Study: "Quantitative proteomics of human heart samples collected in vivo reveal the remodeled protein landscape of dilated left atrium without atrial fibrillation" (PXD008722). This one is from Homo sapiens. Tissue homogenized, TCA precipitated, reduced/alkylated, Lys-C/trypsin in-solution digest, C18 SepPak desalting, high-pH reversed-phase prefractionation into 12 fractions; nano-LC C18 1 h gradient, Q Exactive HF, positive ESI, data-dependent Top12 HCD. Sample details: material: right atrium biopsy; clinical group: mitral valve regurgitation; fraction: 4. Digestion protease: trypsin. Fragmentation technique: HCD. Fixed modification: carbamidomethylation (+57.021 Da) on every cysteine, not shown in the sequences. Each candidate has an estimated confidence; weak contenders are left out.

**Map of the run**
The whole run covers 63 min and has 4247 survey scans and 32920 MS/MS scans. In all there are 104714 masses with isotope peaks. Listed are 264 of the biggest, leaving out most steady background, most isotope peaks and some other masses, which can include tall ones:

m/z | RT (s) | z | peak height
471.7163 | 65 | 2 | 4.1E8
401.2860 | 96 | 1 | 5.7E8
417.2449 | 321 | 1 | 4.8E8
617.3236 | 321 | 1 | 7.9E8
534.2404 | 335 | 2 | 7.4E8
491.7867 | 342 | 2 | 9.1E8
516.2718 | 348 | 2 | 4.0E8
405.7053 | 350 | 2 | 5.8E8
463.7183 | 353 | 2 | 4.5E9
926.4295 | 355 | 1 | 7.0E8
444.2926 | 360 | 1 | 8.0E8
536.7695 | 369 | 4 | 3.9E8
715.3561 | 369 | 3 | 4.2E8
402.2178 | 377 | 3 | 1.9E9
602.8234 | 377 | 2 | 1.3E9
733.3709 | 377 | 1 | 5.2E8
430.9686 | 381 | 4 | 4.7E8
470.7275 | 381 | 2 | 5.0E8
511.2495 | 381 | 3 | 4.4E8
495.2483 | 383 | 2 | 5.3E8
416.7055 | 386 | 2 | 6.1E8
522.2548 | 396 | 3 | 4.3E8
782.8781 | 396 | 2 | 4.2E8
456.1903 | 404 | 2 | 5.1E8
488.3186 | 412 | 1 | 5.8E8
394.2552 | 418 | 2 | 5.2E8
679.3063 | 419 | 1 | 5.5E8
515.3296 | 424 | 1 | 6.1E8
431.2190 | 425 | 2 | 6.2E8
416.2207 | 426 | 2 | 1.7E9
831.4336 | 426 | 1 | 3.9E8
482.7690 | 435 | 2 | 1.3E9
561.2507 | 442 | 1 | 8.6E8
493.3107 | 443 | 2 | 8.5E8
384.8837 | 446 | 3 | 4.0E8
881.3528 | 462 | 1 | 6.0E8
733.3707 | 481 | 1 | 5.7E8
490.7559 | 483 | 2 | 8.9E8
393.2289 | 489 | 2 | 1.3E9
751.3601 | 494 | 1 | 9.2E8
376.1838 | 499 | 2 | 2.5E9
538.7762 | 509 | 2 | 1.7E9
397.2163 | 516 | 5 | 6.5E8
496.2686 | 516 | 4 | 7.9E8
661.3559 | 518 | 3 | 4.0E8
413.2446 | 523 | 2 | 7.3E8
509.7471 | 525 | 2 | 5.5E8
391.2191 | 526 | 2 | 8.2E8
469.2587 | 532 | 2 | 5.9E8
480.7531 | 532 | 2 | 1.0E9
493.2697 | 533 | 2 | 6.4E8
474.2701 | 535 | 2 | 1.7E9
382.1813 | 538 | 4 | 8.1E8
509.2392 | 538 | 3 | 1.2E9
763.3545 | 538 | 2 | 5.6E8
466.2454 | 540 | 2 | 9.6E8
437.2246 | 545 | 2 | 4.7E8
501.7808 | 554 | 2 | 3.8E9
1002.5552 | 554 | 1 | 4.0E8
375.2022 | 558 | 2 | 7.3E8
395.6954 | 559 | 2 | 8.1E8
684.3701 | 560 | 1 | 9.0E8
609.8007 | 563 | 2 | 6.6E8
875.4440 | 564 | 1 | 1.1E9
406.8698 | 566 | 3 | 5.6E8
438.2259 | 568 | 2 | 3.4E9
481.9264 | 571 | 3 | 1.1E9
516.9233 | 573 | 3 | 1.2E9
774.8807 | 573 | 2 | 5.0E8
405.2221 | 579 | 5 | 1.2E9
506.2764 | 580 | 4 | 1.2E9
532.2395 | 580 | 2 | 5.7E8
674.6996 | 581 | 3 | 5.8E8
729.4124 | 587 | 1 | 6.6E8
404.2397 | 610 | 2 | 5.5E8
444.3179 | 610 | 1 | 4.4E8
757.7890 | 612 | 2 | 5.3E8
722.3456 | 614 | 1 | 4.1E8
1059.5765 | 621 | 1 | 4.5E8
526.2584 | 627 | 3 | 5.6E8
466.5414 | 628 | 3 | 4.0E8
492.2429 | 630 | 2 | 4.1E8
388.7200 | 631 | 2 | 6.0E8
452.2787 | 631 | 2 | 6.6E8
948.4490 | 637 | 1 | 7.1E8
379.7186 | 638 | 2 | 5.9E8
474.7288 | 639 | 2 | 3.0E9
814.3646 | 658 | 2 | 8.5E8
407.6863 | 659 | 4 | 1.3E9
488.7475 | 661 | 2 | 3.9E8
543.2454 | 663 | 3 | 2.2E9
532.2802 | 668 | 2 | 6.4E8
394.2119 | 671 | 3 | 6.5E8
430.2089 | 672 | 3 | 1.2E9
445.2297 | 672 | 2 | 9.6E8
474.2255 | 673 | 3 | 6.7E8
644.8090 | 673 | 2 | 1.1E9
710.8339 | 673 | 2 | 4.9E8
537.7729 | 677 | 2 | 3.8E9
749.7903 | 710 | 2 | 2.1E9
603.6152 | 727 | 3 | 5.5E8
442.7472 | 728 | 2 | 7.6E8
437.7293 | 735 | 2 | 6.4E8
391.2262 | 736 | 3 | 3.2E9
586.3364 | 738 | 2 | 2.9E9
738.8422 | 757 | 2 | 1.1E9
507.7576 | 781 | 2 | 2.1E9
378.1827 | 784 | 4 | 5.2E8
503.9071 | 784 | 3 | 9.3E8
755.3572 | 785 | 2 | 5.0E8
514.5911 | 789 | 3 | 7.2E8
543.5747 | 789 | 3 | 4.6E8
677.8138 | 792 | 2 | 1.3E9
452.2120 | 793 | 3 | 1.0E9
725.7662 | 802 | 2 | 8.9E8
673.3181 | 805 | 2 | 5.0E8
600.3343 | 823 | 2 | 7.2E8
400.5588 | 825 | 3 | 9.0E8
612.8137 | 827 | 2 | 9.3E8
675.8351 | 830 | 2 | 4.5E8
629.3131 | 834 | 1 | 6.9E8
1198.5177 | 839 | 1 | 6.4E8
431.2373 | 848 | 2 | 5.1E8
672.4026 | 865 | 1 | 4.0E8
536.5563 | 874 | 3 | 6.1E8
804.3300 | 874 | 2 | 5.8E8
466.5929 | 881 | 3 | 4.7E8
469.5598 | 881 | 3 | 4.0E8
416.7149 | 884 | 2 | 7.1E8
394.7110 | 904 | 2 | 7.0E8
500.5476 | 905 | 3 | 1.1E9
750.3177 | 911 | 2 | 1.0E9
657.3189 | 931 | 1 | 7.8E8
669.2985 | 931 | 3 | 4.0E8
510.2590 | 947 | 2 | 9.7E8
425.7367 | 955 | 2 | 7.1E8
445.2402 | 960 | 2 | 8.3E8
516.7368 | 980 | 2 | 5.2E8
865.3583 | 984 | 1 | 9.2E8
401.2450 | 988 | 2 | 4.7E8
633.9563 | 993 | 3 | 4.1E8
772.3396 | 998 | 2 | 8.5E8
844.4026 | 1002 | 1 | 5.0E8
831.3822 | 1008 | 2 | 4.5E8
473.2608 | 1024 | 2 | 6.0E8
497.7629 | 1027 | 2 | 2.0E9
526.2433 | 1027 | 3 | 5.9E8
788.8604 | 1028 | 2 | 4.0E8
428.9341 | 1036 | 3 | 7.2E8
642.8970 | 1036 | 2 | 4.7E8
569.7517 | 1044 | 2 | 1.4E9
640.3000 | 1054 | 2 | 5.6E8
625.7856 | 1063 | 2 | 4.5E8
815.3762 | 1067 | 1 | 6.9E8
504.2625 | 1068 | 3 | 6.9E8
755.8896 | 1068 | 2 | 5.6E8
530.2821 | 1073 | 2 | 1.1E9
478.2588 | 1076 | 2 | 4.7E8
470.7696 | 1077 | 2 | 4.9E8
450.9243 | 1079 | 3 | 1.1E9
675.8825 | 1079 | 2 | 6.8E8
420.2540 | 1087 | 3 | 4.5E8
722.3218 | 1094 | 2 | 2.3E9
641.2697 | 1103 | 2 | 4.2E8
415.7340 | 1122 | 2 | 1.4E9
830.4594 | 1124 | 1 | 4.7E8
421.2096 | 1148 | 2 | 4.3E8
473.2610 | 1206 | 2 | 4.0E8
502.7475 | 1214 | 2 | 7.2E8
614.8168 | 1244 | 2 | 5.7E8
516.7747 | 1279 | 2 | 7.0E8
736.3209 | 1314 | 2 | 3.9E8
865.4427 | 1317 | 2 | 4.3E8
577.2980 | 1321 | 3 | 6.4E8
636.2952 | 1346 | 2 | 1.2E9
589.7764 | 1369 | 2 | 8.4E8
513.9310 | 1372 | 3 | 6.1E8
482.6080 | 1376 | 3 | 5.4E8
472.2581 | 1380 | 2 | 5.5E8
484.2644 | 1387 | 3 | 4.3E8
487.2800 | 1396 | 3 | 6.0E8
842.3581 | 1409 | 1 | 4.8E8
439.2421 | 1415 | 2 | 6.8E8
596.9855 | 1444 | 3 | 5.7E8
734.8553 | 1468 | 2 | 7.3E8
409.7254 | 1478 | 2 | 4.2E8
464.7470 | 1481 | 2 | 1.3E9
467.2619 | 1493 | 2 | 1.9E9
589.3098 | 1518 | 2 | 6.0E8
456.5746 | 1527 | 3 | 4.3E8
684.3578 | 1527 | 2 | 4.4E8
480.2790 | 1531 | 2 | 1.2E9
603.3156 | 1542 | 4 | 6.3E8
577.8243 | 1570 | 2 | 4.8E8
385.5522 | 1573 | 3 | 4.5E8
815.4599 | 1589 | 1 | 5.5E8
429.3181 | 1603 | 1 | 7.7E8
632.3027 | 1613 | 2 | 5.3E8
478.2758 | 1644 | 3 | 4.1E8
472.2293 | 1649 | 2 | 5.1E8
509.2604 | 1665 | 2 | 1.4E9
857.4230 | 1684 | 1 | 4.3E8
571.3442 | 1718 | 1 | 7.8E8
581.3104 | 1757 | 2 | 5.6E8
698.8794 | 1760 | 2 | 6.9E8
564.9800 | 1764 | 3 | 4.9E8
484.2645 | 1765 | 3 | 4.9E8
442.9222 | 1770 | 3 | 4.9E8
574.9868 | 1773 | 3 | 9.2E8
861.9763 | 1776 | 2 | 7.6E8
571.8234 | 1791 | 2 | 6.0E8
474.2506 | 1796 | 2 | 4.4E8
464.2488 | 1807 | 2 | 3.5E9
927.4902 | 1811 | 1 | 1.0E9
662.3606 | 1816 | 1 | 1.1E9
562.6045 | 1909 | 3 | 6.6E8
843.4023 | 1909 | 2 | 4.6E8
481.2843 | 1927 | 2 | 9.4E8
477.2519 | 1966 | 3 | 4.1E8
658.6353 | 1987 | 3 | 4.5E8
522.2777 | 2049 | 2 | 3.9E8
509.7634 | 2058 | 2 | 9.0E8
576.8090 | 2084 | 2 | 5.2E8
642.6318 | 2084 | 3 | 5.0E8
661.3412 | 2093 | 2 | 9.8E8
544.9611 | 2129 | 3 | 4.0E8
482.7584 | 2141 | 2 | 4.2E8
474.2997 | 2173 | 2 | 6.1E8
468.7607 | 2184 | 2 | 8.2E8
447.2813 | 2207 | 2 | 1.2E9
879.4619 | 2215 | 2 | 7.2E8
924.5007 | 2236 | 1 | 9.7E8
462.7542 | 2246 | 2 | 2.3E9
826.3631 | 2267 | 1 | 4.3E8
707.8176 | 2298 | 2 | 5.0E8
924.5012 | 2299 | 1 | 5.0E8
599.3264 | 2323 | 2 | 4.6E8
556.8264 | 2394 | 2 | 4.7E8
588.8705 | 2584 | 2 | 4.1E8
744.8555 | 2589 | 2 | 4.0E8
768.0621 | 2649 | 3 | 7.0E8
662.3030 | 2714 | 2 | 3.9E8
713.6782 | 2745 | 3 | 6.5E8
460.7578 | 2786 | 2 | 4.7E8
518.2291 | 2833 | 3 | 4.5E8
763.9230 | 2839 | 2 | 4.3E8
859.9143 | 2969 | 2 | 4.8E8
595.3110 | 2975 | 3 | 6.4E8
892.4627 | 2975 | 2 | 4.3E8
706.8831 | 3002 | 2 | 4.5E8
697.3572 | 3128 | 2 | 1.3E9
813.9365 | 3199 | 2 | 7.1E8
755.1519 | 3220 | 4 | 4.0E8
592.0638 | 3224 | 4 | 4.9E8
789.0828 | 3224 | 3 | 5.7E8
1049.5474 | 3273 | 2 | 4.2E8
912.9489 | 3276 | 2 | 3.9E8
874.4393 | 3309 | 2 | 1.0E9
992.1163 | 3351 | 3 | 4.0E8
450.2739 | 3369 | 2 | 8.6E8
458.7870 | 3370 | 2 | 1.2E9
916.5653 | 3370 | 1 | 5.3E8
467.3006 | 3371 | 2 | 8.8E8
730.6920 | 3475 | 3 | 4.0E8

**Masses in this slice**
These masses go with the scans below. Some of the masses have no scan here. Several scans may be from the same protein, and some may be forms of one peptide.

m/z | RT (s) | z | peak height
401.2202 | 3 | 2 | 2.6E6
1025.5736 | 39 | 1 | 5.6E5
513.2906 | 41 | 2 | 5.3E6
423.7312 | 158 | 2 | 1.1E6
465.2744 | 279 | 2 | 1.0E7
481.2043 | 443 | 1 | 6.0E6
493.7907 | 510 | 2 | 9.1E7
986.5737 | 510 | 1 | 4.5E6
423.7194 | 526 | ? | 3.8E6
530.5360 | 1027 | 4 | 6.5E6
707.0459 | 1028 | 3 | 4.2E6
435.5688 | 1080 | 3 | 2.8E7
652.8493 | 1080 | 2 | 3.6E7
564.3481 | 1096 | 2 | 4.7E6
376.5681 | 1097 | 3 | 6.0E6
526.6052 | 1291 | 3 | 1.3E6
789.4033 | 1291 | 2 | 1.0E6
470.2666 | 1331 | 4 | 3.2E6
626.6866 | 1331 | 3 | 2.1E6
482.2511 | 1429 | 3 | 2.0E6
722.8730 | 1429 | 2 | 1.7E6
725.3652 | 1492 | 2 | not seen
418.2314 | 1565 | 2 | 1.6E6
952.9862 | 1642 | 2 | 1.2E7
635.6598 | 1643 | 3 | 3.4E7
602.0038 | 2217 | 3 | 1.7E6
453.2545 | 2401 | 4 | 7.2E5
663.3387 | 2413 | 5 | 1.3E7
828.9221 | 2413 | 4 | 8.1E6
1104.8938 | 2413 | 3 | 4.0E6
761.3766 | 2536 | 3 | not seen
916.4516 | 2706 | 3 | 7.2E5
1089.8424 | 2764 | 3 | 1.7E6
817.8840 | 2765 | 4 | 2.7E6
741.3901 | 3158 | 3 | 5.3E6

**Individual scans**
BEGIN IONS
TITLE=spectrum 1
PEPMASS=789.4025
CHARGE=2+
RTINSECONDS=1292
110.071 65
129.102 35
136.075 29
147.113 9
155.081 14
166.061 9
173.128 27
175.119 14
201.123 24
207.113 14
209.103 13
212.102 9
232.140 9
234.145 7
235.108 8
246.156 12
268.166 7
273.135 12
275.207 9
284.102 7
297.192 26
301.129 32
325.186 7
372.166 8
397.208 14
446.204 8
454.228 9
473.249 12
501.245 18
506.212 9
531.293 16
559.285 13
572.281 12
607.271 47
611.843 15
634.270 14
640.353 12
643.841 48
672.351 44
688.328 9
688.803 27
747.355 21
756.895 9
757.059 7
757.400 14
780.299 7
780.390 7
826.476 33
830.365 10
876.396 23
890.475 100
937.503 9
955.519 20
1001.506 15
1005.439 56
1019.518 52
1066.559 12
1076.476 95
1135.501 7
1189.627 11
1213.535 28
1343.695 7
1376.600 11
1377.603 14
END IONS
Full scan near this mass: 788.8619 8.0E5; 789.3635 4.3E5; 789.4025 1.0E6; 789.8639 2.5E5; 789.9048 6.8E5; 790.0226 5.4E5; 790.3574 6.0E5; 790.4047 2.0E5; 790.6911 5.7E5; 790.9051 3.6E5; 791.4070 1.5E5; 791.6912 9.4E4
Candidate: AYGPGIEPTGNM(+15.99)VKK (prob. 0.99)
From: Filamin-A (FLNA, P21333)
Annotation: 147.11 y1 | 275.21 y2 | 890.48 y8 | 1019.52 y9 | 1189.63 y11 | 643.84 y12(2+) | 1343.70 y13 | 672.35 y13(2+) | 235.11 b2 | 446.20 b5 | 559.29 b6 | 688.33 b7 | 129.10 y1-H2O | 826.48 y8-CH4SO | 955.52 y9-CH4SO | 1001.51 y9-H2O | 611.84 y12-CH4SO(2+) | 640.35 y13-CH4SO(2+) | 207.11 a2 | 531.29 a6 | 757.40 precursor-CH4SO(2+) | 780.39 precursor-H2O(2+) | 212.10 internal GPG | 268.17 internal PGI | 325.19 internal GPGI | 397.21 internal PGIE | 136.08 imm(Y)
Looks chimeric with: TVYHAEEIQCNGR [z=2] - 175.12 y1 | 201.12 b2 | 232.14 y2 | 501.25 b4 | 506.21 y4 | 572.28 b5 | 634.27 y5 | 747.36 y6 | 830.37 b7 | 876.40 y7 | 1005.44 y8 | 1076.48 y9 | 1213.54 y10 | 1376.60 y11

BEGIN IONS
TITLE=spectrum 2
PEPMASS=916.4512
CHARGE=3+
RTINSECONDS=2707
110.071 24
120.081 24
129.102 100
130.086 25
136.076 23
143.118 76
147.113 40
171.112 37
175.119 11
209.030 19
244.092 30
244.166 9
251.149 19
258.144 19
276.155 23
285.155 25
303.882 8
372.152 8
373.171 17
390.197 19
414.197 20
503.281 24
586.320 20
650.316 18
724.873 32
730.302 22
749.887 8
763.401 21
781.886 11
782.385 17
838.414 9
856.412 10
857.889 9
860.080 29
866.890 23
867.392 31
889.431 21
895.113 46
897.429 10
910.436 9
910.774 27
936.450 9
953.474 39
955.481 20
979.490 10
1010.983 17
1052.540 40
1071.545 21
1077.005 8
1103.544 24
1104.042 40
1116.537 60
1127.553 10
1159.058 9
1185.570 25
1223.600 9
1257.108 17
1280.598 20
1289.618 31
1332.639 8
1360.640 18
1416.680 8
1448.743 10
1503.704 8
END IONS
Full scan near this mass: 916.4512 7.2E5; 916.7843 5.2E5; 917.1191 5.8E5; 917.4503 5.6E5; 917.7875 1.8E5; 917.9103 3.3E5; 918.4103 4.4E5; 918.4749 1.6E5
Candidate: AVNEQGKEVTEFGNKYW(+3.99)LM(+15.99)LNEK (prob. 0.90)
From: Prostaglandin E synthase 2 (PTGES2, Q9H7Z7)
Annotation: 147.11 y1 | 276.16 y2 | 390.20 y3 | 503.28 y4 | 650.32 y5 | 763.40 y6 | 953.47 y7 | 1116.54 y8 | 781.89 y12(2+) | 1010.98 y16(2+) | 1103.54 y18(2+) | 171.11 b2 | 285.16 b3 | 414.20 b4 | 856.41 b8 | 955.48 b9 | 1185.57 b11 | 1332.64 b12 | 1503.70 b14 | 129.10 y1-H2O | 130.09 y1-NH3 | 258.14 y2-H2O | 373.17 y3-NH3 | 586.32 y5-CH4SO | 936.45 y7-NH3 | 1052.54 y8-CH4SO | 749.89 y12-CH4SO(2+) | 1071.55 y18-CH4SO(2+) | 1159.06 y19-NH3(2+) | 1280.60 y21-NH3(2+) | 143.12 a2 | 895.11 precursor-CH4SO(3+) | 910.44 precursor-H2O(3+) | 910.77 precursor-NH3(3+) | 244.09 internal NE | 372.15 internal NEQ | 120.08 imm(F) | 136.08 imm(Y) | 782.39 y12(2+) isotope | 1104.04 y18(2+) isotope

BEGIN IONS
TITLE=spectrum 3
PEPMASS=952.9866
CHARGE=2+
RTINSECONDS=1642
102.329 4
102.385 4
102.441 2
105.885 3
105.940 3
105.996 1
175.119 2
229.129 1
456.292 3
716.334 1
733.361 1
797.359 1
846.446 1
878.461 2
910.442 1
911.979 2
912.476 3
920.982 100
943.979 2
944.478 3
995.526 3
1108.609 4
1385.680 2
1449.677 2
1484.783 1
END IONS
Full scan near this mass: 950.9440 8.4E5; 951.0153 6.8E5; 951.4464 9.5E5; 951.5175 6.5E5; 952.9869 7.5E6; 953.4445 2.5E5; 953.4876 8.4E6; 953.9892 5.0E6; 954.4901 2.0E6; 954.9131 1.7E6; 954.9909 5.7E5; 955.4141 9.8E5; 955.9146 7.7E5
Candidate: VLSRPNAQELPSM(+15.99)YQR (prob. 0.90)
From: Prohibitin-2 (PHB2, Q99623)
Annotation: 175.12 y1 | 797.36 y6 | 910.44 y7 | 1449.68 y12 | 456.29 b4 | 995.53 b9 | 1108.61 b10 | 733.36 y6-CH4SO | 846.45 y7-CH4SO | 1385.68 y12-CH4SO | 716.33 y12-H2O(2+) | 920.98 precursor-CH4SO(2+) | 943.98 precursor-H2O(2+) | 944.48 precursor-NH3(2+)

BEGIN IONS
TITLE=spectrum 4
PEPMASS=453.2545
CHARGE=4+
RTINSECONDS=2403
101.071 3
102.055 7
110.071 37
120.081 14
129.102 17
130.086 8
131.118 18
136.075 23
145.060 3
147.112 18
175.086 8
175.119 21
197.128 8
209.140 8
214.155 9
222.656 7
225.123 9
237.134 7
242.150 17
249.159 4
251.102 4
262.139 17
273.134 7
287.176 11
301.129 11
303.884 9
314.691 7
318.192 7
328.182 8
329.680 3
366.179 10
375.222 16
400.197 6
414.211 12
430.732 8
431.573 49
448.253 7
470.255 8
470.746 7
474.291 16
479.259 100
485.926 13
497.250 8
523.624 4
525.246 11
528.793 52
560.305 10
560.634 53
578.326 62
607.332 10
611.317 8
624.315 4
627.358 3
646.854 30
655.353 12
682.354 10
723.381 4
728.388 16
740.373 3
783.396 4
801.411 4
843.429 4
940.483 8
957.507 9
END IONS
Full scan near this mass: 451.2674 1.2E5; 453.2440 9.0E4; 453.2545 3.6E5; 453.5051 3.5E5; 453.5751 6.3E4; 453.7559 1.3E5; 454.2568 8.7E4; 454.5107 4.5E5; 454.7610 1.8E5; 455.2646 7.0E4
Candidate: LQLYHVVPSAEELRR (prob. 0.99)
From: Rho guanine nucleotide exchange factor 37 (ARHGEF37, A1IGU5)
Annotation: 175.12 y1 | 222.66 y3(2+) | 287.18 y4(2+) | 430.73 y7(2+) | 957.51 y8 | 479.26 y8(2+) | 528.79 y9(2+) | 578.33 y10(2+) | 646.85 y11(2+) | 431.57 y11(3+) | 728.39 y12(2+) | 485.93 y12(3+) | 523.62 y13(3+) | 242.15 b2 | 655.35 b5 | 328.18 b5(2+) | 843.43 y7-NH3 | 940.48 y8-NH3 | 470.26 y8-H2O(2+) | 470.75 y8-NH3(2+) | 225.12 b2-NH3 | 214.16 a2 | 627.36 a5 | 197.13 internal VP | 209.14 internal HV-CO | 237.13 internal HV | 273.13 internal YH-CO | 301.13 internal YH | 400.20 internal YHV | 414.21 internal LYH | 101.07 imm(Q) | 102.06 imm(E) | 110.07 imm(H) | 136.08 imm(Y)

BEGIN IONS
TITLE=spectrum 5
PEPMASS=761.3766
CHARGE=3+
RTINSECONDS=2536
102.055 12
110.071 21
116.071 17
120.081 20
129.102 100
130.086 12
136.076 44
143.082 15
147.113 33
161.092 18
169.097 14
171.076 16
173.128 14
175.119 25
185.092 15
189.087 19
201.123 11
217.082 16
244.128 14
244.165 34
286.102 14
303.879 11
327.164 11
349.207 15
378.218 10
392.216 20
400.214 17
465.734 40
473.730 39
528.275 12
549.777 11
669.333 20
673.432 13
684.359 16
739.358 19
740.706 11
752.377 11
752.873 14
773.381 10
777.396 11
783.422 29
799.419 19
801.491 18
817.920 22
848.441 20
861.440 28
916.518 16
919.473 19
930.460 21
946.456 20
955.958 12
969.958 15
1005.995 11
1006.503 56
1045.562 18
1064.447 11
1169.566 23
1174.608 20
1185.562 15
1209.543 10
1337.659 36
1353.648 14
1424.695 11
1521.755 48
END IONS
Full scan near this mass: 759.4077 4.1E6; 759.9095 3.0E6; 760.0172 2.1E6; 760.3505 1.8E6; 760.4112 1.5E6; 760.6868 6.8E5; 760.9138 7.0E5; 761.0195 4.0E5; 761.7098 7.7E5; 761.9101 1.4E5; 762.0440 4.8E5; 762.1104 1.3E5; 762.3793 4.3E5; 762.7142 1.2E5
Candidate: STDTGVSLPSYEEDQGSKLIR (prob. 0.99)
From: HIG1 domain family member 1A, mitochondrial (HIGD1A, Q9Y241)
Annotation: 175.12 y1 | 673.43 y6 | 801.49 y7 | 916.52 y8 | 1045.56 y9 | 1174.61 y10 | 1337.66 y11 | 669.33 y11(2+) | 1424.70 y12 | 1521.76 y13 | 817.92 y14(2+) | 861.44 y15(2+) | 189.09 b2 | 752.38 y13-H2O(2+) | 752.87 y13-NH3(2+) | 171.08 b2-H2O | 286.10 b3-H2O | 161.09 a2 | 244.13 internal GVS | 102.06 imm(E) | 136.08 imm(Y)

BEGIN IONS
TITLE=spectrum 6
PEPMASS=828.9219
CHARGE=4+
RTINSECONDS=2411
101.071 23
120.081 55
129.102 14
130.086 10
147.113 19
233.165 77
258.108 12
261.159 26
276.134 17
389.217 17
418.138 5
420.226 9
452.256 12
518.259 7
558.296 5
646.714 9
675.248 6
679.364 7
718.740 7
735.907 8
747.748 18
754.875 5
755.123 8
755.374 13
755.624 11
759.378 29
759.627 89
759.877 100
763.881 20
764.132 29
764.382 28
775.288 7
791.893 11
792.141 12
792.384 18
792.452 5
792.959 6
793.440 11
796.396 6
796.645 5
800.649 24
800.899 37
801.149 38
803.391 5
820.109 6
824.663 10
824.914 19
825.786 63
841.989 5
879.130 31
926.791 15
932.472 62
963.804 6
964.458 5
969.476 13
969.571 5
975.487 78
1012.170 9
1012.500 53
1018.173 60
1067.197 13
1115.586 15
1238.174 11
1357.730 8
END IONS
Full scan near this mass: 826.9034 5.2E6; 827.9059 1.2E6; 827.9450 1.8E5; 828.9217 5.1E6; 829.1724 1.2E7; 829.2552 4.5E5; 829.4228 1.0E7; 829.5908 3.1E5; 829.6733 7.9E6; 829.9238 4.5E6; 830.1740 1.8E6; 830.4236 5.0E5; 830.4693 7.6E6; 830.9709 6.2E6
Candidate: LFQECCPHSTDRVVLIGGKPDRVVECIK (prob. 0.99)
From: Heterogeneous nuclear ribonucleoprotein K (HNRNPK, P61978)
Annotation: 147.11 y1 | 420.23 y3 | 452.26 y7(2+) | 1115.59 y9 | 558.30 y9(2+) | 1357.73 y12 | 679.36 y12(2+) | 735.91 y13(2+) | 792.45 y14(2+) | 841.99 y15(2+) | 969.57 y17(2+) | 646.71 y17(3+) | 718.74 y19(3+) | 747.75 y20(3+) | 793.44 y21(3+) | 1238.17 y22(2+) | 825.79 y22(3+) | 879.13 y23(3+) | 932.47 y24(3+) | 975.49 y25(3+) | 1018.17 y26(3+) | 763.88 y26(4+) | 1067.20 y27(3+) | 800.65 y27(4+) | 261.16 b2 | 389.22 b3 | 518.26 b4 | 129.10 y1-H2O | 130.09 y1-NH3 | 969.48 b16-H2O(2+) | 233.17 a2 | 824.66 precursor-NH3(4+) | 258.11 internal QE | 276.13 internal FQ | 418.14 internal QEC | 101.07 imm(Q) | 120.08 imm(F) | 764.13 y26(4+) isotope | 764.38 y26(4+) 2nd isotope | 792.96 y14(2+) isotope | 800.90 y27(4+) isotope | 801.15 y27(4+) 2nd isotope | 824.91 precursor-NH3(4+) isotope

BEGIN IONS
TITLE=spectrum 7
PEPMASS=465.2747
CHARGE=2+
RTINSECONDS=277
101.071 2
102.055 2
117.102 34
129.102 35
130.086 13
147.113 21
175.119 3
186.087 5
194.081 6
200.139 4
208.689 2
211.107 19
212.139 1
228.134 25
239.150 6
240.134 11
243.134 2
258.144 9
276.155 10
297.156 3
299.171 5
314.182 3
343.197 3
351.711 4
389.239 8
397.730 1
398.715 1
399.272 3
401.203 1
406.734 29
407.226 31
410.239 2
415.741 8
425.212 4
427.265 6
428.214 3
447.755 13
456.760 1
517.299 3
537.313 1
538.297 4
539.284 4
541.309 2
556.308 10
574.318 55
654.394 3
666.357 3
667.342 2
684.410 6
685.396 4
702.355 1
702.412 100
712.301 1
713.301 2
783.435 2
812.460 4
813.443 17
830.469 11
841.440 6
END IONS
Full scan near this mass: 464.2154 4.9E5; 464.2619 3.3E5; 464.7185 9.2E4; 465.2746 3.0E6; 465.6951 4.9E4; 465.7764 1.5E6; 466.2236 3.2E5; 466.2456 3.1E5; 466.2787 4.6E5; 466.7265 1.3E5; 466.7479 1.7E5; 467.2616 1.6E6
Candidate: VQKGQLEK (prob. 0.99)
From: Translation initiation factor IF-2, mitochondrial (MTIF2, P46199)
Annotation: 147.11 y1 | 276.16 y2 | 389.24 y3 | 517.30 y4 | 574.32 y5 | 702.41 y6 | 351.71 y6(2+) | 830.47 y7 | 415.74 y7(2+) | 228.13 b2 | 541.31 b5 | 654.39 b6 | 783.44 b7 | 129.10 y1-H2O | 130.09 y1-NH3 | 258.14 y2-H2O | 556.31 y5-H2O | 343.20 y6-NH3(2+) | 812.46 y7-H2O | 813.44 y7-NH3 | 406.73 y7-H2O(2+) | 407.23 y7-NH3(2+) | 211.11 b2-NH3 | 200.14 a2 | 456.76 precursor-NH3(2+) | 186.09 internal GQ | 243.13 internal LE | 299.17 internal GQL | 314.18 internal QKG | 427.27 internal KGQL | 428.21 internal GQLE | 101.07 imm(Q) | 102.06 imm(E)

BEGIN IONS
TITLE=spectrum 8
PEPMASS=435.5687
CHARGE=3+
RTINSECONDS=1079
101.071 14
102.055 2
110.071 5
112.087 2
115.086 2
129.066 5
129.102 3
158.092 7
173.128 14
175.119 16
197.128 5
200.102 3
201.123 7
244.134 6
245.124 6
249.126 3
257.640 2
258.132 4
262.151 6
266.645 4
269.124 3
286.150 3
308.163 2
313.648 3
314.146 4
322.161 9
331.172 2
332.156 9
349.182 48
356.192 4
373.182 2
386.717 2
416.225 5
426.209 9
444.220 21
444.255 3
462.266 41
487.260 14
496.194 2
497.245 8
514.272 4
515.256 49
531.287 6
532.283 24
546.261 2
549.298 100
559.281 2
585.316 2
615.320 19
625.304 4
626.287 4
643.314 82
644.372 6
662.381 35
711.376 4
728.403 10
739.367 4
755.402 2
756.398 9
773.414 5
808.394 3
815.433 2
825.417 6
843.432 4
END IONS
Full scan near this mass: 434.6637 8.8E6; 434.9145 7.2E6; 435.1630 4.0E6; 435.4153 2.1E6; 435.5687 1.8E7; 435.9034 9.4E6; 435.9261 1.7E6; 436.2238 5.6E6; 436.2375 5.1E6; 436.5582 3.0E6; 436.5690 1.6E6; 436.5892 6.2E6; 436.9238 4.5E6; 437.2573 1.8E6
Candidate: ERSAAQLSLSSR (prob. 0.99)
From: Prostaglandin E synthase 2 (PTGES2, Q9H7Z7)
Annotation: 175.12 y1 | 262.15 y2 | 349.18 y3 | 462.27 y4 | 549.30 y5 | 662.38 y6 | 286.15 b2 | 373.18 b3 | 444.22 b4 | 515.26 b5 | 258.13 b5(2+) | 643.31 b6 | 322.16 b6(2+) | 756.40 b7 | 843.43 b8 | 158.09 y1-NH3 | 245.12 y2-NH3 | 331.17 y3-H2O | 332.16 y3-NH3 | 444.26 y4-H2O | 531.29 y5-H2O | 644.37 y6-H2O | 773.41 y7-NH3 | 386.72 y7-H2O(2+) | 269.12 b2-NH3 | 426.21 b4-H2O | 497.25 b5-H2O | 249.13 b5-H2O(2+) | 625.30 b6-H2O | 626.29 b6-NH3 | 313.65 b6-NH3(2+) | 739.37 b7-NH3 | 825.42 b8-H2O | 102.06 a1 | 416.23 a4 | 487.26 a5 | 615.32 a6 | 728.40 a7 | 815.43 a8 | 173.13 internal LS-CO | 200.10 internal AQ | 201.12 internal LS | 101.07 imm(Q) | 112.09 imm(R-NH3)

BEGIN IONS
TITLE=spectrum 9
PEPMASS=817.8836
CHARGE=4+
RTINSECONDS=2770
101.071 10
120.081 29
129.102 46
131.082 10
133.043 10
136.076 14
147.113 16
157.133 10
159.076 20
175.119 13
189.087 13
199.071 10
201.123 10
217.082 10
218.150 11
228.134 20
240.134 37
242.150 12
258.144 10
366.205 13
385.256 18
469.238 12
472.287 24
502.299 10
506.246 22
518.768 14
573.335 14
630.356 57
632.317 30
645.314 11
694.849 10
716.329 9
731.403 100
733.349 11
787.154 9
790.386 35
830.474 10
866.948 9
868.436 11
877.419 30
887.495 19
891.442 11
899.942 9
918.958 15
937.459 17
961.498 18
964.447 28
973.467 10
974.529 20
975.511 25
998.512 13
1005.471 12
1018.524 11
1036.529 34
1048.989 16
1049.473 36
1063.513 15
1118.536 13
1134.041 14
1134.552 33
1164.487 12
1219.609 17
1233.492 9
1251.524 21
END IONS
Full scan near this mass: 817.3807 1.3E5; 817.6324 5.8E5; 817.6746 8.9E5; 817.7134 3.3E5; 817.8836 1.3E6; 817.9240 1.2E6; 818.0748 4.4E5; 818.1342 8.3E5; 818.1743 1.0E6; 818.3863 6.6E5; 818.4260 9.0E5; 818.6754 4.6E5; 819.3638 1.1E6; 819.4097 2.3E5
Candidate: SKKYSDVEVPASVTGYSFASDGDSGTCSPLR via the M+1 peak (prob. 0.90)
From: Alpha-adducin (ADD1, P35611)
Annotation: 175.12 y1 | 385.26 y3 | 472.29 y4 | 632.32 y5 | 790.39 y7 | 877.42 y8 | 1049.47 y10 | 1164.49 y11 | 1251.52 y12 | 937.46 b8 | 469.24 b8(2+) | 1036.53 b9 | 518.77 b9(2+) | 899.94 b17(2+) | 228.13 y4-NH3(2+) | 1018.52 b9-H2O | 240.13 internal ASV-H2O | 258.14 internal ASV | 120.08 imm(F) | 133.04 imm(C(cam)) | 136.08 imm(Y)

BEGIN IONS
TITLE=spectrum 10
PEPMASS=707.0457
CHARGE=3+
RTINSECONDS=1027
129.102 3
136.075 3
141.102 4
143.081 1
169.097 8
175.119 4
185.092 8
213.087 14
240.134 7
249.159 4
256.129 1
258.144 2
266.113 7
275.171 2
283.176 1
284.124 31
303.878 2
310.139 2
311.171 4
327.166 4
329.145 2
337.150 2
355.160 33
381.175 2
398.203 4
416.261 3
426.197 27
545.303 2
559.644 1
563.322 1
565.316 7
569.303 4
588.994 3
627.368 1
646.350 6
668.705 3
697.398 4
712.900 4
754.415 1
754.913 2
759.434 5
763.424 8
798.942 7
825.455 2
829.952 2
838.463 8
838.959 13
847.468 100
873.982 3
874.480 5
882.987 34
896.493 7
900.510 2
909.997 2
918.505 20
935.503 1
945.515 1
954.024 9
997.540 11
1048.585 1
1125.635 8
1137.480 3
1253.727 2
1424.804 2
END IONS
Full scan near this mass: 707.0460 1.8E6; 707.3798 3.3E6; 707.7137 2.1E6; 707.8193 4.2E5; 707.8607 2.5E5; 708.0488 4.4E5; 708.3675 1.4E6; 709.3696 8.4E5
Candidate: DPAAAPATGNKKTHLTELQR (prob. 0.99)
From: 2-oxoglutarate dehydrogenase complex component E1 (OGDH, Q02218)
Annotation: 175.12 y1 | 416.26 y3 | 545.30 y4 | 646.35 y5 | 759.43 y6 | 896.49 y7 | 997.54 y8 | 1125.64 y9 | 563.32 y9(2+) | 1253.73 y10 | 627.37 y10(2+) | 1424.80 y12 | 712.90 y12(2+) | 763.42 y13(2+) | 798.94 y14(2+) | 847.47 y15(2+) | 882.99 y16(2+) | 918.51 y17(2+) | 954.02 y18(2+) | 668.71 y19(3+) | 213.09 b2 | 284.12 b3 | 355.16 b4 | 426.20 b5 | 754.42 y13-H2O(2+) | 754.91 y13-NH3(2+) | 838.46 y15-H2O(2+) | 838.96 y15-NH3(2+) | 873.98 y16-H2O(2+) | 874.48 y16-NH3(2+) | 910.00 y17-NH3(2+) | 945.52 y18-NH3(2+) | 266.11 b3-H2O | 337.15 b4-H2O | 185.09 a2 | 256.13 a3 | 327.17 a4 | 398.20 a5 | 141.10 internal PA-CO | 143.08 internal AA | 169.10 internal PA | 240.13 internal PAA | 311.17 internal PAAA | 569.30 internal PATGNK

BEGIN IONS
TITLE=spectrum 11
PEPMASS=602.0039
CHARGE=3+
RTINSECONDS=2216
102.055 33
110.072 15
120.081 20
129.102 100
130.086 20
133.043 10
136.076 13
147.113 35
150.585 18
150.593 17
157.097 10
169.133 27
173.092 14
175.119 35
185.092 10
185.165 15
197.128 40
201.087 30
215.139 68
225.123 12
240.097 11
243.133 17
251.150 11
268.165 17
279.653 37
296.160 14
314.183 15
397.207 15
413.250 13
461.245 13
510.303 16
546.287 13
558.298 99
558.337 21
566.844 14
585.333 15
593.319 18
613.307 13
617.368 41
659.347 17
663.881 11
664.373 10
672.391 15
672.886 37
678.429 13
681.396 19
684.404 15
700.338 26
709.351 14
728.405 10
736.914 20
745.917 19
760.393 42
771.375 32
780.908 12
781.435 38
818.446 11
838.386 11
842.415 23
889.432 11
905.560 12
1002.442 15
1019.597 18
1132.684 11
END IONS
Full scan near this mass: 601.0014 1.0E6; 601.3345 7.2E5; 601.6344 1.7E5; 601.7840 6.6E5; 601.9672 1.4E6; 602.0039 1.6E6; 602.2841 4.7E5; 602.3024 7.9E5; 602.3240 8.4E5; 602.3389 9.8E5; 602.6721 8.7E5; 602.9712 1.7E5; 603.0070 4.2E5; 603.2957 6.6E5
Candidate: ELAEQTLNNIKQFKK (prob. 0.99)
From: ATP-dependent RNA helicase DDX1 (DDX1, Q92499)
Annotation: 147.11 y1 | 678.43 y5 | 905.56 y7 | 1019.60 y8 | 510.30 y8(2+) | 1132.68 y9 | 566.84 y9(2+) | 617.37 y10(2+) | 681.40 y11(2+) | 745.92 y12(2+) | 781.44 y13(2+) | 243.13 b2 | 129.10 y1-H2O | 130.09 y1-NH3 | 558.34 y9-NH3(2+) | 672.39 y11-H2O(2+) | 672.89 y11-NH3(2+) | 736.91 y12-H2O(2+) | 225.12 b2-H2O | 296.16 b3-H2O | 102.06 a1 | 215.14 a2 | 120.08 imm(F)

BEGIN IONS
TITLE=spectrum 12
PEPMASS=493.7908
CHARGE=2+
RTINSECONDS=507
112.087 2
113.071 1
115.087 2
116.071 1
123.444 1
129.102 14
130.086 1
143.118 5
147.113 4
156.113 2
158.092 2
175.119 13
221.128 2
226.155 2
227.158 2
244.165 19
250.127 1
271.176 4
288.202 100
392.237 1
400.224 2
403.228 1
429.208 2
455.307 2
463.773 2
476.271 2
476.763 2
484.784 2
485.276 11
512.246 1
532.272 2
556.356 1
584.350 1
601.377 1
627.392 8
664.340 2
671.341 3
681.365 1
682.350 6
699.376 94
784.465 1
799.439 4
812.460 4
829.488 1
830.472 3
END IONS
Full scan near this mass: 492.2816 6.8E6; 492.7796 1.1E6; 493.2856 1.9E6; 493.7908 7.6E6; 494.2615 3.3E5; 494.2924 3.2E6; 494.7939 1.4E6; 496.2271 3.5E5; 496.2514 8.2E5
Candidate: GLKREDLR (prob. 0.99)
From: Elongation factor Tu, mitochondrial (TUFM, P49411)
Annotation: 175.12 y1 | 288.20 y2 | 403.23 y3 | 532.27 y4 | 455.31 b4 | 584.35 b5 | 699.38 b6 | 812.46 b7 | 158.09 y1-NH3 | 271.18 y2-NH3 | 671.34 y5-NH3 | 799.44 y6-NH3 | 400.22 y6-NH3(2+) | 681.37 b6-H2O | 682.35 b6-NH3 | 143.12 a2 | 556.36 a5 | 784.47 a7 | 484.78 precursor-H2O(2+) | 485.28 precursor-NH3(2+) | 112.09 imm(R-NH3)

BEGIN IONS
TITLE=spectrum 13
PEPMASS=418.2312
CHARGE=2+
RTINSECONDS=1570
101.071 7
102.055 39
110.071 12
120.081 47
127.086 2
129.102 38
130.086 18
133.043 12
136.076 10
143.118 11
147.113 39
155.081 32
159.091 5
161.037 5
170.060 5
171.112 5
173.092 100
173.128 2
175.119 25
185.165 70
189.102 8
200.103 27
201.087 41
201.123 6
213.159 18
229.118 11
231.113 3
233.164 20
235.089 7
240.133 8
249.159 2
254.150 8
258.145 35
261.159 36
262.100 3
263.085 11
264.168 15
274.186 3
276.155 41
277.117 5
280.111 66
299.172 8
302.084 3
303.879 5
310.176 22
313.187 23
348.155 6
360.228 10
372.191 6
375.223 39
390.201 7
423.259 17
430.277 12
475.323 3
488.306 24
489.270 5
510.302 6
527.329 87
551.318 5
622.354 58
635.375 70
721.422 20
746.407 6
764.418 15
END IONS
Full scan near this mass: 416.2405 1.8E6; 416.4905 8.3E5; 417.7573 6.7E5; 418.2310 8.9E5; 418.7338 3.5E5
Candidate: AQ(+0.98)FLVEK (prob. 0.99)
From: Prohibitin-2 (PHB2, Q99623)
Annotation: 147.11 y1 | 276.16 y2 | 375.22 y3 | 488.31 y4 | 635.38 y5 | 764.42 y6 | 201.09 b2 | 348.16 b3 | 129.10 y1-H2O | 130.09 y1-NH3 | 258.15 y2-H2O | 746.41 y6-H2O | 173.09 a2 | 360.23 internal FLV | 390.20 internal Q(+0.98)FL | 489.27 internal Q(+0.98)FLV | 102.06 imm(E) | 120.08 imm(F)

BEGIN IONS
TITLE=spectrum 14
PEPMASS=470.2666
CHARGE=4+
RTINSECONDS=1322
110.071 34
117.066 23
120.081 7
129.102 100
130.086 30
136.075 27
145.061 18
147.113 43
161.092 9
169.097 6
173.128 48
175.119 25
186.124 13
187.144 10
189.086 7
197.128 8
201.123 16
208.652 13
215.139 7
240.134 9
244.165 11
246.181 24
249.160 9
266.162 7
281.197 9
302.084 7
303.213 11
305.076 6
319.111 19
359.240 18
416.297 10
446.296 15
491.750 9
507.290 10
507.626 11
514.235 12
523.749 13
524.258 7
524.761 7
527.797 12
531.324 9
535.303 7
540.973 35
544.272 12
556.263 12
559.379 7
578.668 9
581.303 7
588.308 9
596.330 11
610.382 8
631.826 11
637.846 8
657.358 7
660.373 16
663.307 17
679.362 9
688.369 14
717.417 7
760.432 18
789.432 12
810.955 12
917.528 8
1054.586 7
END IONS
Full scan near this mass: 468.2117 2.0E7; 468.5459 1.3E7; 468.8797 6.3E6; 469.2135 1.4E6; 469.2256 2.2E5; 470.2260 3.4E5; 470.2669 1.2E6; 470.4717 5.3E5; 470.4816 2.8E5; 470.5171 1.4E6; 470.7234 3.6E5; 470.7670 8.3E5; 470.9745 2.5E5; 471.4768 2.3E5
Candidate: GSLTSLKHHKDDISIVK (prob. 0.99)
From: Translation initiation factor IF-2, mitochondrial (MTIF2, P46199)
Annotation: 147.11 y1 | 246.18 y2 | 446.30 y4 | 559.38 y5 | 789.43 y7 | 917.53 y8 | 1054.59 y9 | 527.80 y9(2+) | 596.33 y10(2+) | 660.37 y11(2+) | 760.43 y13(2+) | 507.29 y13(3+) | 810.96 y14(2+) | 540.97 y14(3+) | 578.67 y15(3+) | 145.06 b2 | 129.10 y1-H2O | 130.09 y1-NH3 | 215.14 y4-NH3(2+) | 240.13 b3-H2O | 117.07 a2 | 110.07 imm(H) | 507.63 y13(3+) isotope

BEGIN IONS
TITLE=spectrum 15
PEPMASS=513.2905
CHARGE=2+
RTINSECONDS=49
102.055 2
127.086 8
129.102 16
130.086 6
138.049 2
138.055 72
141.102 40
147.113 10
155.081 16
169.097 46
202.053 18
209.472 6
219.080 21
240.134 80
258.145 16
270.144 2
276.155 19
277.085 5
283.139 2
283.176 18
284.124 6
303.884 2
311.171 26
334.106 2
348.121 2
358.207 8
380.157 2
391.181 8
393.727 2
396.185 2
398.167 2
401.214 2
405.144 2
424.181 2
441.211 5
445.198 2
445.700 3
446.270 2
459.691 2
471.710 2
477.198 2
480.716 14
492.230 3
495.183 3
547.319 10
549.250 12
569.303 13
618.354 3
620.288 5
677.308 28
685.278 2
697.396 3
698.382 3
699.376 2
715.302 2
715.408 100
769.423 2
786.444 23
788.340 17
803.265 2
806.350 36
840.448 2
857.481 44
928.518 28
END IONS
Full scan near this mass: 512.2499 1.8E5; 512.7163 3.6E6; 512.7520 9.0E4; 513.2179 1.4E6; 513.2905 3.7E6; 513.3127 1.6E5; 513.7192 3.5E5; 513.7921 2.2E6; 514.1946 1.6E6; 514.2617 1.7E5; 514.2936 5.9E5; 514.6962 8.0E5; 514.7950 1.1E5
Candidate: PAAAPATGNKK (prob. 0.99)
From: 2-oxoglutarate dehydrogenase complex component E1 (OGDH, Q02218)
Annotation: 147.11 y1 | 446.27 y4 | 547.32 y5 | 618.35 y6 | 715.41 y7 | 358.21 y7(2+) | 786.44 y8 | 393.73 y8(2+) | 857.48 y9 | 928.52 y10 | 169.10 b2 | 240.13 b3 | 311.17 b4 | 129.10 y1-H2O | 130.09 y1-NH3 | 697.40 y7-H2O | 698.38 y7-NH3 | 769.42 y8-NH3 | 840.45 y9-NH3 | 141.10 a2 | 283.18 a4 | 270.14 internal PAT | 401.21 internal TGNK | 441.21 internal PATGN | 569.30 internal PATGNK

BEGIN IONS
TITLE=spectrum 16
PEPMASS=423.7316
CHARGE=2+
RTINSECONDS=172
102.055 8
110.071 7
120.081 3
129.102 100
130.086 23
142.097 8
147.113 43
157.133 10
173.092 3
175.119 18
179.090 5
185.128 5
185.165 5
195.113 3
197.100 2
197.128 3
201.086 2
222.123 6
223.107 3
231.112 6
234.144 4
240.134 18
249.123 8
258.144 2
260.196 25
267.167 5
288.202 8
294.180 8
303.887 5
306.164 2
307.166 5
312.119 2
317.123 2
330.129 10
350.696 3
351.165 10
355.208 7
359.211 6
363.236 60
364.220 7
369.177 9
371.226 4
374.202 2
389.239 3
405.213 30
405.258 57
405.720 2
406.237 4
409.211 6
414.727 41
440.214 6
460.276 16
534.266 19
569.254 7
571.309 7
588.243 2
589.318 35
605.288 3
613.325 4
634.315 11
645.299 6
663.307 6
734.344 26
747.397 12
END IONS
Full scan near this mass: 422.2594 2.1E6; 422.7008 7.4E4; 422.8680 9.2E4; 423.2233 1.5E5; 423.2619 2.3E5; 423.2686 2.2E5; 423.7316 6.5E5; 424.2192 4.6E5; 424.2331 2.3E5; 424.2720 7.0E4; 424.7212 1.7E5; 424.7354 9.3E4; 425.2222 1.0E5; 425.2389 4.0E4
Candidate: EKEAELK (prob. 0.90)
Annotation: 147.11 y1 | 260.20 y2 | 389.24 y3 | 460.28 y4 | 589.32 y5 | 359.21 y6(2+) | 258.14 b2 | 129.10 y1-H2O | 130.09 y1-NH3 | 371.23 y3-H2O | 571.31 y5-H2O | 350.70 y6-NH3(2+) | 240.13 b2-H2O | 369.18 b3-H2O | 440.21 b4-H2O | 569.25 b5-H2O | 102.06 a1 | 414.73 precursor-H2O(2+) | 312.12 internal EAE-H2O | 330.13 internal EAE

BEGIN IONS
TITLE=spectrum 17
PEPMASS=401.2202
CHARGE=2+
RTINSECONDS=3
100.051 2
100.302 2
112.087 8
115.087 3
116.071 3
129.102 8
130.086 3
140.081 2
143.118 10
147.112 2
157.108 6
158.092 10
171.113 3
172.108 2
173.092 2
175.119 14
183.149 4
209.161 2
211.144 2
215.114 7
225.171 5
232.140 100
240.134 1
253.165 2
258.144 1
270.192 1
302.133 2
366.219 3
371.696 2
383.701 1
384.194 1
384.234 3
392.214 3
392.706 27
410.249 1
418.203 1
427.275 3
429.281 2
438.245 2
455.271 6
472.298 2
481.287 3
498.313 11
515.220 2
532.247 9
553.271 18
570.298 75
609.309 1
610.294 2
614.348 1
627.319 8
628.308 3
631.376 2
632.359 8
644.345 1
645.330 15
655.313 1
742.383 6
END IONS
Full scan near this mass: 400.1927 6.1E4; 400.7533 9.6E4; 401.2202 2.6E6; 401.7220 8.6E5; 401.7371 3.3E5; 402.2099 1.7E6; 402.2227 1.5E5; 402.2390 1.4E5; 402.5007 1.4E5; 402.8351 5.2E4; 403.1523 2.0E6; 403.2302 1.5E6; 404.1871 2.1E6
Candidate: RLNADGR (prob. 0.99)
From: DnaJ homolog subfamily B member 4 (DNAJB4, Q9UDY4)
Annotation: 175.12 y1 | 232.14 y2 | 418.20 y4 | 532.25 y5 | 645.33 y6 | 270.19 b2 | 384.23 b3 | 455.27 b4 | 570.30 b5 | 627.32 b6 | 157.11 y1-H2O | 158.09 y1-NH3 | 215.11 y2-NH3 | 515.22 y5-NH3 | 628.31 y6-NH3 | 253.17 b2-NH3 | 438.25 b4-NH3 | 553.27 b5-NH3 | 609.31 b6-H2O | 610.29 b6-NH3 | 427.28 a4 | 392.21 precursor-H2O(2+) | 392.71 precursor-NH3(2+) | 112.09 imm(R-NH3)

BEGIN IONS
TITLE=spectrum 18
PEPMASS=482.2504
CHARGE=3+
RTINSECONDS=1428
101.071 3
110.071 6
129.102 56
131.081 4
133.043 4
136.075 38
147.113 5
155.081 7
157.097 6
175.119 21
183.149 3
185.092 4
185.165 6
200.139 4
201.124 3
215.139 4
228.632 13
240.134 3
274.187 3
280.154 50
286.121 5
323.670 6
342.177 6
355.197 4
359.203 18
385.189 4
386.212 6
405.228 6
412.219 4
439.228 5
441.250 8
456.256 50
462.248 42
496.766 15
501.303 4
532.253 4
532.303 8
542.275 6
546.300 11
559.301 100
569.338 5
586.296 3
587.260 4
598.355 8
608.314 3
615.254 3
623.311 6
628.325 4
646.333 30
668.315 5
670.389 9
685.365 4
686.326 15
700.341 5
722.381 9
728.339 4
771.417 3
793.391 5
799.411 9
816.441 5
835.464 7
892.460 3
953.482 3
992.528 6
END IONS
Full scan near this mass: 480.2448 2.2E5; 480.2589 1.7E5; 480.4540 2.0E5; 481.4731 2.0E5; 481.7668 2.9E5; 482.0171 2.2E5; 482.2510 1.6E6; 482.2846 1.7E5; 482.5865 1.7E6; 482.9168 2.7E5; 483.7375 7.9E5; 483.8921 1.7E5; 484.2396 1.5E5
Candidate: VKCSGPGLSPGMVR (prob. 0.98)
From: Filamin-A (FLNA, P21333)
Annotation: 175.12 y1 | 274.19 y2 | 405.23 y3 | 462.25 y4 | 559.30 y5 | 280.15 y5(2+) | 646.33 y6 | 323.67 y6(2+) | 816.44 y8 | 532.25 b5 | 686.33 b7 | 799.41 b8 | 542.28 y5-NH3 | 628.33 y6-H2O | 953.48 y10-NH3 | 668.32 b7-H2O | 771.42 a8 | 155.08 internal GP | 157.10 internal SP-CO | 185.09 internal SP | 201.12 internal LS | 286.12 internal PGM | 355.20 internal PGLS | 385.19 internal PGMV | 133.04 imm(C(cam))
Looks chimeric with: AKGQPREPQVYTLPPSR [z=4] - 200.14 b2 | 359.20 y3 | 456.26 y4 | 569.34 y5 | 670.39 y6 | 992.53 b9

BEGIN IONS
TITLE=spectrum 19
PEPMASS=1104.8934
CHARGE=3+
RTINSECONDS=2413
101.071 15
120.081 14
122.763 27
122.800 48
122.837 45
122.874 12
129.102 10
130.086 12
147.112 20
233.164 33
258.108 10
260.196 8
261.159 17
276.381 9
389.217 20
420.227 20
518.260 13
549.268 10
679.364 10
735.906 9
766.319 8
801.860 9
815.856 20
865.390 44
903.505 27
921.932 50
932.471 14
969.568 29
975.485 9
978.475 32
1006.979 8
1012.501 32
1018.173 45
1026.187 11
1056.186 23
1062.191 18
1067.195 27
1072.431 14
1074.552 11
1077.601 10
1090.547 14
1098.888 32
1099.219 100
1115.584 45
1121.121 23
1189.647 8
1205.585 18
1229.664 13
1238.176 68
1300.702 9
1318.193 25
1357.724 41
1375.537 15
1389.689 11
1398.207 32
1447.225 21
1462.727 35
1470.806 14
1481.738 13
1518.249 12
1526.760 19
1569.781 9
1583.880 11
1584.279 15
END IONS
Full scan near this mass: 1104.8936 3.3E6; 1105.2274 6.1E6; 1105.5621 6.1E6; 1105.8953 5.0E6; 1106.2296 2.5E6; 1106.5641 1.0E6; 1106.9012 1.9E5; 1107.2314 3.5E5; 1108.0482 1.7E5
Same neutral mass as scan 6, in a different charge state and at about the same time. Shared peaks include scan 6's y12, y12(2+), y13(2+), y17(2+), y22(2+), y25(3+), y26(3+) and y27(3+).
Candidate: LFQECCPHSTDRVVLIGGKPDRVVECIK (prob. 0.99)
From: Heterogeneous nuclear ribonucleoprotein K (HNRNPK, P61978)
Annotation: 147.11 y1 | 260.20 y2 | 420.23 y3 | 549.27 y4 | 903.51 y7 | 1115.58 y9 | 1300.70 y11 | 1357.72 y12 | 679.36 y12(2+) | 1470.81 y13 | 735.91 y13(2+) | 1583.88 y14 | 969.57 y17(2+) | 1077.60 y19(2+) | 1121.12 y20(2+) | 1189.65 y21(2+) | 1238.18 y22(2+) | 1318.19 y23(2+) | 1398.21 y24(2+) | 1462.73 y25(2+) | 975.49 y25(3+) | 1526.76 y26(2+) | 1018.17 y26(3+) | 1067.20 y27(3+) | 261.16 b2 | 389.22 b3 | 518.26 b4 | 1072.43 b8 | 1375.54 b11 | 766.32 b12(2+) | 815.86 b13(2+) | 865.39 b14(2+) | 921.93 b15(2+) | 978.48 b16(2+) | 1006.98 b17(2+) | 1205.59 b21(2+) | 1447.23 b25(2+) | 129.10 y1-H2O | 130.09 y1-NH3 | 1229.66 y22-NH3(2+) | 1389.69 y24-NH3(2+) | 1090.55 b19-H2O(2+) | 233.16 a2 | 1098.89 precursor-H2O(3+) | 1099.22 precursor-NH3(3+) | 258.11 internal QE | 101.07 imm(Q) | 120.08 imm(F)

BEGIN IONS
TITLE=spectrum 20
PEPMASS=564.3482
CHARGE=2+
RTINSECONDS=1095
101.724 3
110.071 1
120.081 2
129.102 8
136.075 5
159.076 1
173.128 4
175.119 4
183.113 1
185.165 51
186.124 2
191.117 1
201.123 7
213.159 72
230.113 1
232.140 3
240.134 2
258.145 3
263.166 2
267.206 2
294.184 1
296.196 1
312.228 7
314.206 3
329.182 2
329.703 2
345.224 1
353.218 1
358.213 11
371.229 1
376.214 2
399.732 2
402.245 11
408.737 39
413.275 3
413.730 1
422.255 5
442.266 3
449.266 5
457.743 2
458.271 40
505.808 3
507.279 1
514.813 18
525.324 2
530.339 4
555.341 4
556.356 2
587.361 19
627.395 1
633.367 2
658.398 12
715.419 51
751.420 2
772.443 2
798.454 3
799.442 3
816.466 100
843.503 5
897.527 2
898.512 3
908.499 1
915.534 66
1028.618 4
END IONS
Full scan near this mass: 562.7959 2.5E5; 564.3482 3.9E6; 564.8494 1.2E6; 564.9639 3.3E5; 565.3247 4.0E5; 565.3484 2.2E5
Candidate: VLVTGAGKGIGR (prob. 0.99)
From: L-xylulose reductase (DCXR, Q7Z4W1)
Annotation: 175.12 y1 | 232.14 y2 | 345.22 y3 | 402.25 y4 | 530.34 y5 | 587.36 y6 | 294.18 y6(2+) | 658.40 y7 | 329.70 y7(2+) | 715.42 y8 | 358.21 y8(2+) | 816.47 y9 | 408.74 y9(2+) | 915.53 y10 | 458.27 y10(2+) | 1028.62 y11 | 514.81 y11(2+) | 213.16 b2 | 312.23 b3 | 413.28 b4 | 798.45 y9-H2O | 799.44 y9-NH3 | 399.73 y9-H2O(2+) | 897.53 y10-H2O | 898.51 y10-NH3 | 449.27 y10-H2O(2+) | 505.81 y11-H2O(2+) | 185.17 a2 | 555.34 precursor-H2O(2+) | 159.08 internal TG | 173.13 internal VT-CO | 183.11 internal VT-H2O | 186.12 internal GK | 201.12 internal VT | 230.11 internal TGA | 240.13 internal VTG-H2O | 258.15 internal VTG | 296.20 internal LVT-H2O | 314.21 internal LVT | 329.18 internal VTGA | 371.23 internal LVTG

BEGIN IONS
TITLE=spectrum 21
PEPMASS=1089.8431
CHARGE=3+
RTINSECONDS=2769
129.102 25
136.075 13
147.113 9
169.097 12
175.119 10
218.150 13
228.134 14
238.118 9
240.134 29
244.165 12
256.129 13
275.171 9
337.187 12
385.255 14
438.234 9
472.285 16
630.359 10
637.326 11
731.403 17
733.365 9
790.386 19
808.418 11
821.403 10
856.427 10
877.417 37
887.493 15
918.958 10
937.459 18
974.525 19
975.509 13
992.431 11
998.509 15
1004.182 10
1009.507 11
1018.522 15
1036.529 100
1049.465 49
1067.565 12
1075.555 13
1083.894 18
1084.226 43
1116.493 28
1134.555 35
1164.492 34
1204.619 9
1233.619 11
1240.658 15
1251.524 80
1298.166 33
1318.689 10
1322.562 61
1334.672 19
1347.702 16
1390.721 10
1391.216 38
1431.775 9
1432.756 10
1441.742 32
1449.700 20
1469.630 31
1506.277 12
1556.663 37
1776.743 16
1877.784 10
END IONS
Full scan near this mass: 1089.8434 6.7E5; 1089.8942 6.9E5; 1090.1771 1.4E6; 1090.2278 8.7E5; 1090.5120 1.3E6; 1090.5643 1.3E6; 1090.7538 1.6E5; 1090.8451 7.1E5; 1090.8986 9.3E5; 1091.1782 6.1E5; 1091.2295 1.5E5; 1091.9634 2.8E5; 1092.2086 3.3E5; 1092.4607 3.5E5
Candidate: SKKYSDVEVPASVTGYSFASDGDSGTCSPLR (prob. 0.99)
From: Alpha-adducin (ADD1, P35611)
Annotation: 175.12 y1 | 385.26 y3 | 472.29 y4 | 733.37 y6 | 790.39 y7 | 877.42 y8 | 1049.47 y10 | 1164.49 y11 | 1251.52 y12 | 1322.56 y13 | 1469.63 y14 | 1556.66 y15 | 1776.74 y17 | 1877.78 y18 | 1116.49 y22(2+) | 808.42 b7 | 937.46 b8 | 1036.53 b9 | 1204.62 b11 | 1390.72 b13 | 856.43 b16(2+) | 228.13 y4-NH3(2+) | 1018.52 b9-H2O | 637.33 b12-H2O(2+) | 169.10 internal PA | 238.12 internal PAS-H2O | 256.13 internal PAS | 136.08 imm(Y)

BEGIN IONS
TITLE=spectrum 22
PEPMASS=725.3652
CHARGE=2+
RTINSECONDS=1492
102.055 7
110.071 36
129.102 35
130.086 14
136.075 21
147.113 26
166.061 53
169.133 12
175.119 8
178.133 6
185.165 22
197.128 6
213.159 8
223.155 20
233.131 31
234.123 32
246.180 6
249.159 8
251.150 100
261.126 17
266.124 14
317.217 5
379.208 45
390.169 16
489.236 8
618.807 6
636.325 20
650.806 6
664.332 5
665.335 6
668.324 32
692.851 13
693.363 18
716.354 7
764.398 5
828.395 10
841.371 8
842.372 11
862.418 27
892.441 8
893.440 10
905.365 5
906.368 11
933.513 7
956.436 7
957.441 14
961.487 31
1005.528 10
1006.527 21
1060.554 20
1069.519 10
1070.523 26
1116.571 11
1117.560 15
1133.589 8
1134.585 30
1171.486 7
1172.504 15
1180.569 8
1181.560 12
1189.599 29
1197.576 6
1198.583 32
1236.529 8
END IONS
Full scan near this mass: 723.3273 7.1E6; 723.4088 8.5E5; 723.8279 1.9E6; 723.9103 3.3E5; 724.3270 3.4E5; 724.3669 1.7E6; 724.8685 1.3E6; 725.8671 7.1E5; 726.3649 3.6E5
Candidate: M(+15.99)IEVVCNDRLGK (prob. 0.99)
From: Ubiquitin-like protein 5 (UBL5, Q9BZL1)
Annotation: 147.11 y1 | 317.22 y3 | 862.42 y7 | 961.49 y8 | 1060.55 y9 | 1189.60 y10 | 261.13 b2 | 390.17 b3 | 489.24 b4 | 129.10 y1-H2O | 130.09 y1-NH3 | 197.13 b2-CH4SO | 233.13 a2 | 693.36 precursor-CH4SO(2+) | 716.35 precursor-H2O(2+) | 102.06 imm(E)

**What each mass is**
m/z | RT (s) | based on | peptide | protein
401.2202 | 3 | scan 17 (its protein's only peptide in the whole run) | RLNADGR | DNAJB4 (rests on one peptide)
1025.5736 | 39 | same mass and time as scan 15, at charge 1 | PAAAPATGNKK | OGDH
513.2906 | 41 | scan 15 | PAAAPATGNKK | OGDH
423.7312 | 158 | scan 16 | EKEAELK | -
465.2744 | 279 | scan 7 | VQKGQLEK | MTIF2
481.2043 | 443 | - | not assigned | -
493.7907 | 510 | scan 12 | GLKREDLR | TUFM
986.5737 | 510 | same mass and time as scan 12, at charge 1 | GLKREDLR | TUFM
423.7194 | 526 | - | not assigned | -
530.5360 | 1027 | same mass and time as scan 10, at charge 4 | DPAAAPATGNKKTHLTELQR | OGDH
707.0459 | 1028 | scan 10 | DPAAAPATGNKKTHLTELQR | OGDH
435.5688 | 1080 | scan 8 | ERSAAQLSLSSR | PTGES2
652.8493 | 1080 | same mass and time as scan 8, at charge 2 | ERSAAQLSLSSR | PTGES2
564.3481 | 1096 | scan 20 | VLVTGAGKGIGR | DCXR
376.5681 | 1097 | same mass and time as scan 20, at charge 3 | VLVTGAGKGIGR | DCXR
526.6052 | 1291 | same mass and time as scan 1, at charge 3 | AYGPGIEPTGNM(+15.99)VKK | FLNA
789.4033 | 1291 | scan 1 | AYGPGIEPTGNM(+15.99)VKK | FLNA
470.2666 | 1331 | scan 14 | GSLTSLKHHKDDISIVK | MTIF2
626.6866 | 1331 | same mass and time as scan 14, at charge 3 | GSLTSLKHHKDDISIVK | MTIF2
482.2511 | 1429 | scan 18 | VKCSGPGLSPGMVR | FLNA
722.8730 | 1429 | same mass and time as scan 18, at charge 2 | VKCSGPGLSPGMVR | FLNA
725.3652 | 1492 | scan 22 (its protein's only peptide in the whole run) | M(+15.99)IEVVCNDRLGK | UBL5 (rests on one peptide)
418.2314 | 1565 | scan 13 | AQ(+0.98)FLVEK | PHB2
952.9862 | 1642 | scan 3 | VLSRPNAQELPSM(+15.99)YQR | PHB2
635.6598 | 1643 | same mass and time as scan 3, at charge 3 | VLSRPNAQELPSM(+15.99)YQR | PHB2
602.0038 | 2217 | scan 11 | ELAEQTLNNIKQFKK | DDX1
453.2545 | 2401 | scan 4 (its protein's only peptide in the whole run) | LQLYHVVPSAEELRR | ARHGEF37 (rests on one peptide)
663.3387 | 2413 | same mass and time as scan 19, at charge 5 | LFQECCPHSTDRVVLIGGKPDRVVECIK | HNRNPK
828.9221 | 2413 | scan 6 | LFQECCPHSTDRVVLIGGKPDRVVECIK | HNRNPK
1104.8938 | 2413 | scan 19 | LFQECCPHSTDRVVLIGGKPDRVVECIK | HNRNPK
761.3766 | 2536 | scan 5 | STDTGVSLPSYEEDQGSKLIR | HIGD1A
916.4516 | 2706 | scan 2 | AVNEQGKEVTEFGNKYW(+3.99)LM(+15.99)LNEK | PTGES2
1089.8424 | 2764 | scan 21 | SKKYSDVEVPASVTGYSFASDGDSGTCSPLR | ADD1
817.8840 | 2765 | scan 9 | SKKYSDVEVPASVTGYSFASDGDSGTCSPLR via the M+1 peak | ADD1
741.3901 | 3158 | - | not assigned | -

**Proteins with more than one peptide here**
- Scans 1 and 18: 2 peptides of Filamin-A (FLNA, P21333). These scans cover residues 286-300 and 1451-1464 of its 2647 residues.
- Scans 2 and 8: 2 peptides of Prostaglandin E synthase 2 (PTGES2, Q9H7Z7). These scans cover residues 88-99 and 194-216 of its 377 residues.
- Scans 3 and 13: 2 peptides of Prohibitin-2 (PHB2, Q99623). These scans cover residues 108-123 and 210-216 of its 299 residues.
- Scans 7 and 14: 2 peptides of Translation initiation factor IF-2, mitochondrial (MTIF2, P46199). These scans cover residues 648-655 and 671-687 of its 727 residues.
- Scans 10 and 15: 2 peptides of 2-oxoglutarate dehydrogenase complex component E1 (OGDH, Q02218). These scans cover residues 989-1008 of its 1023 residues.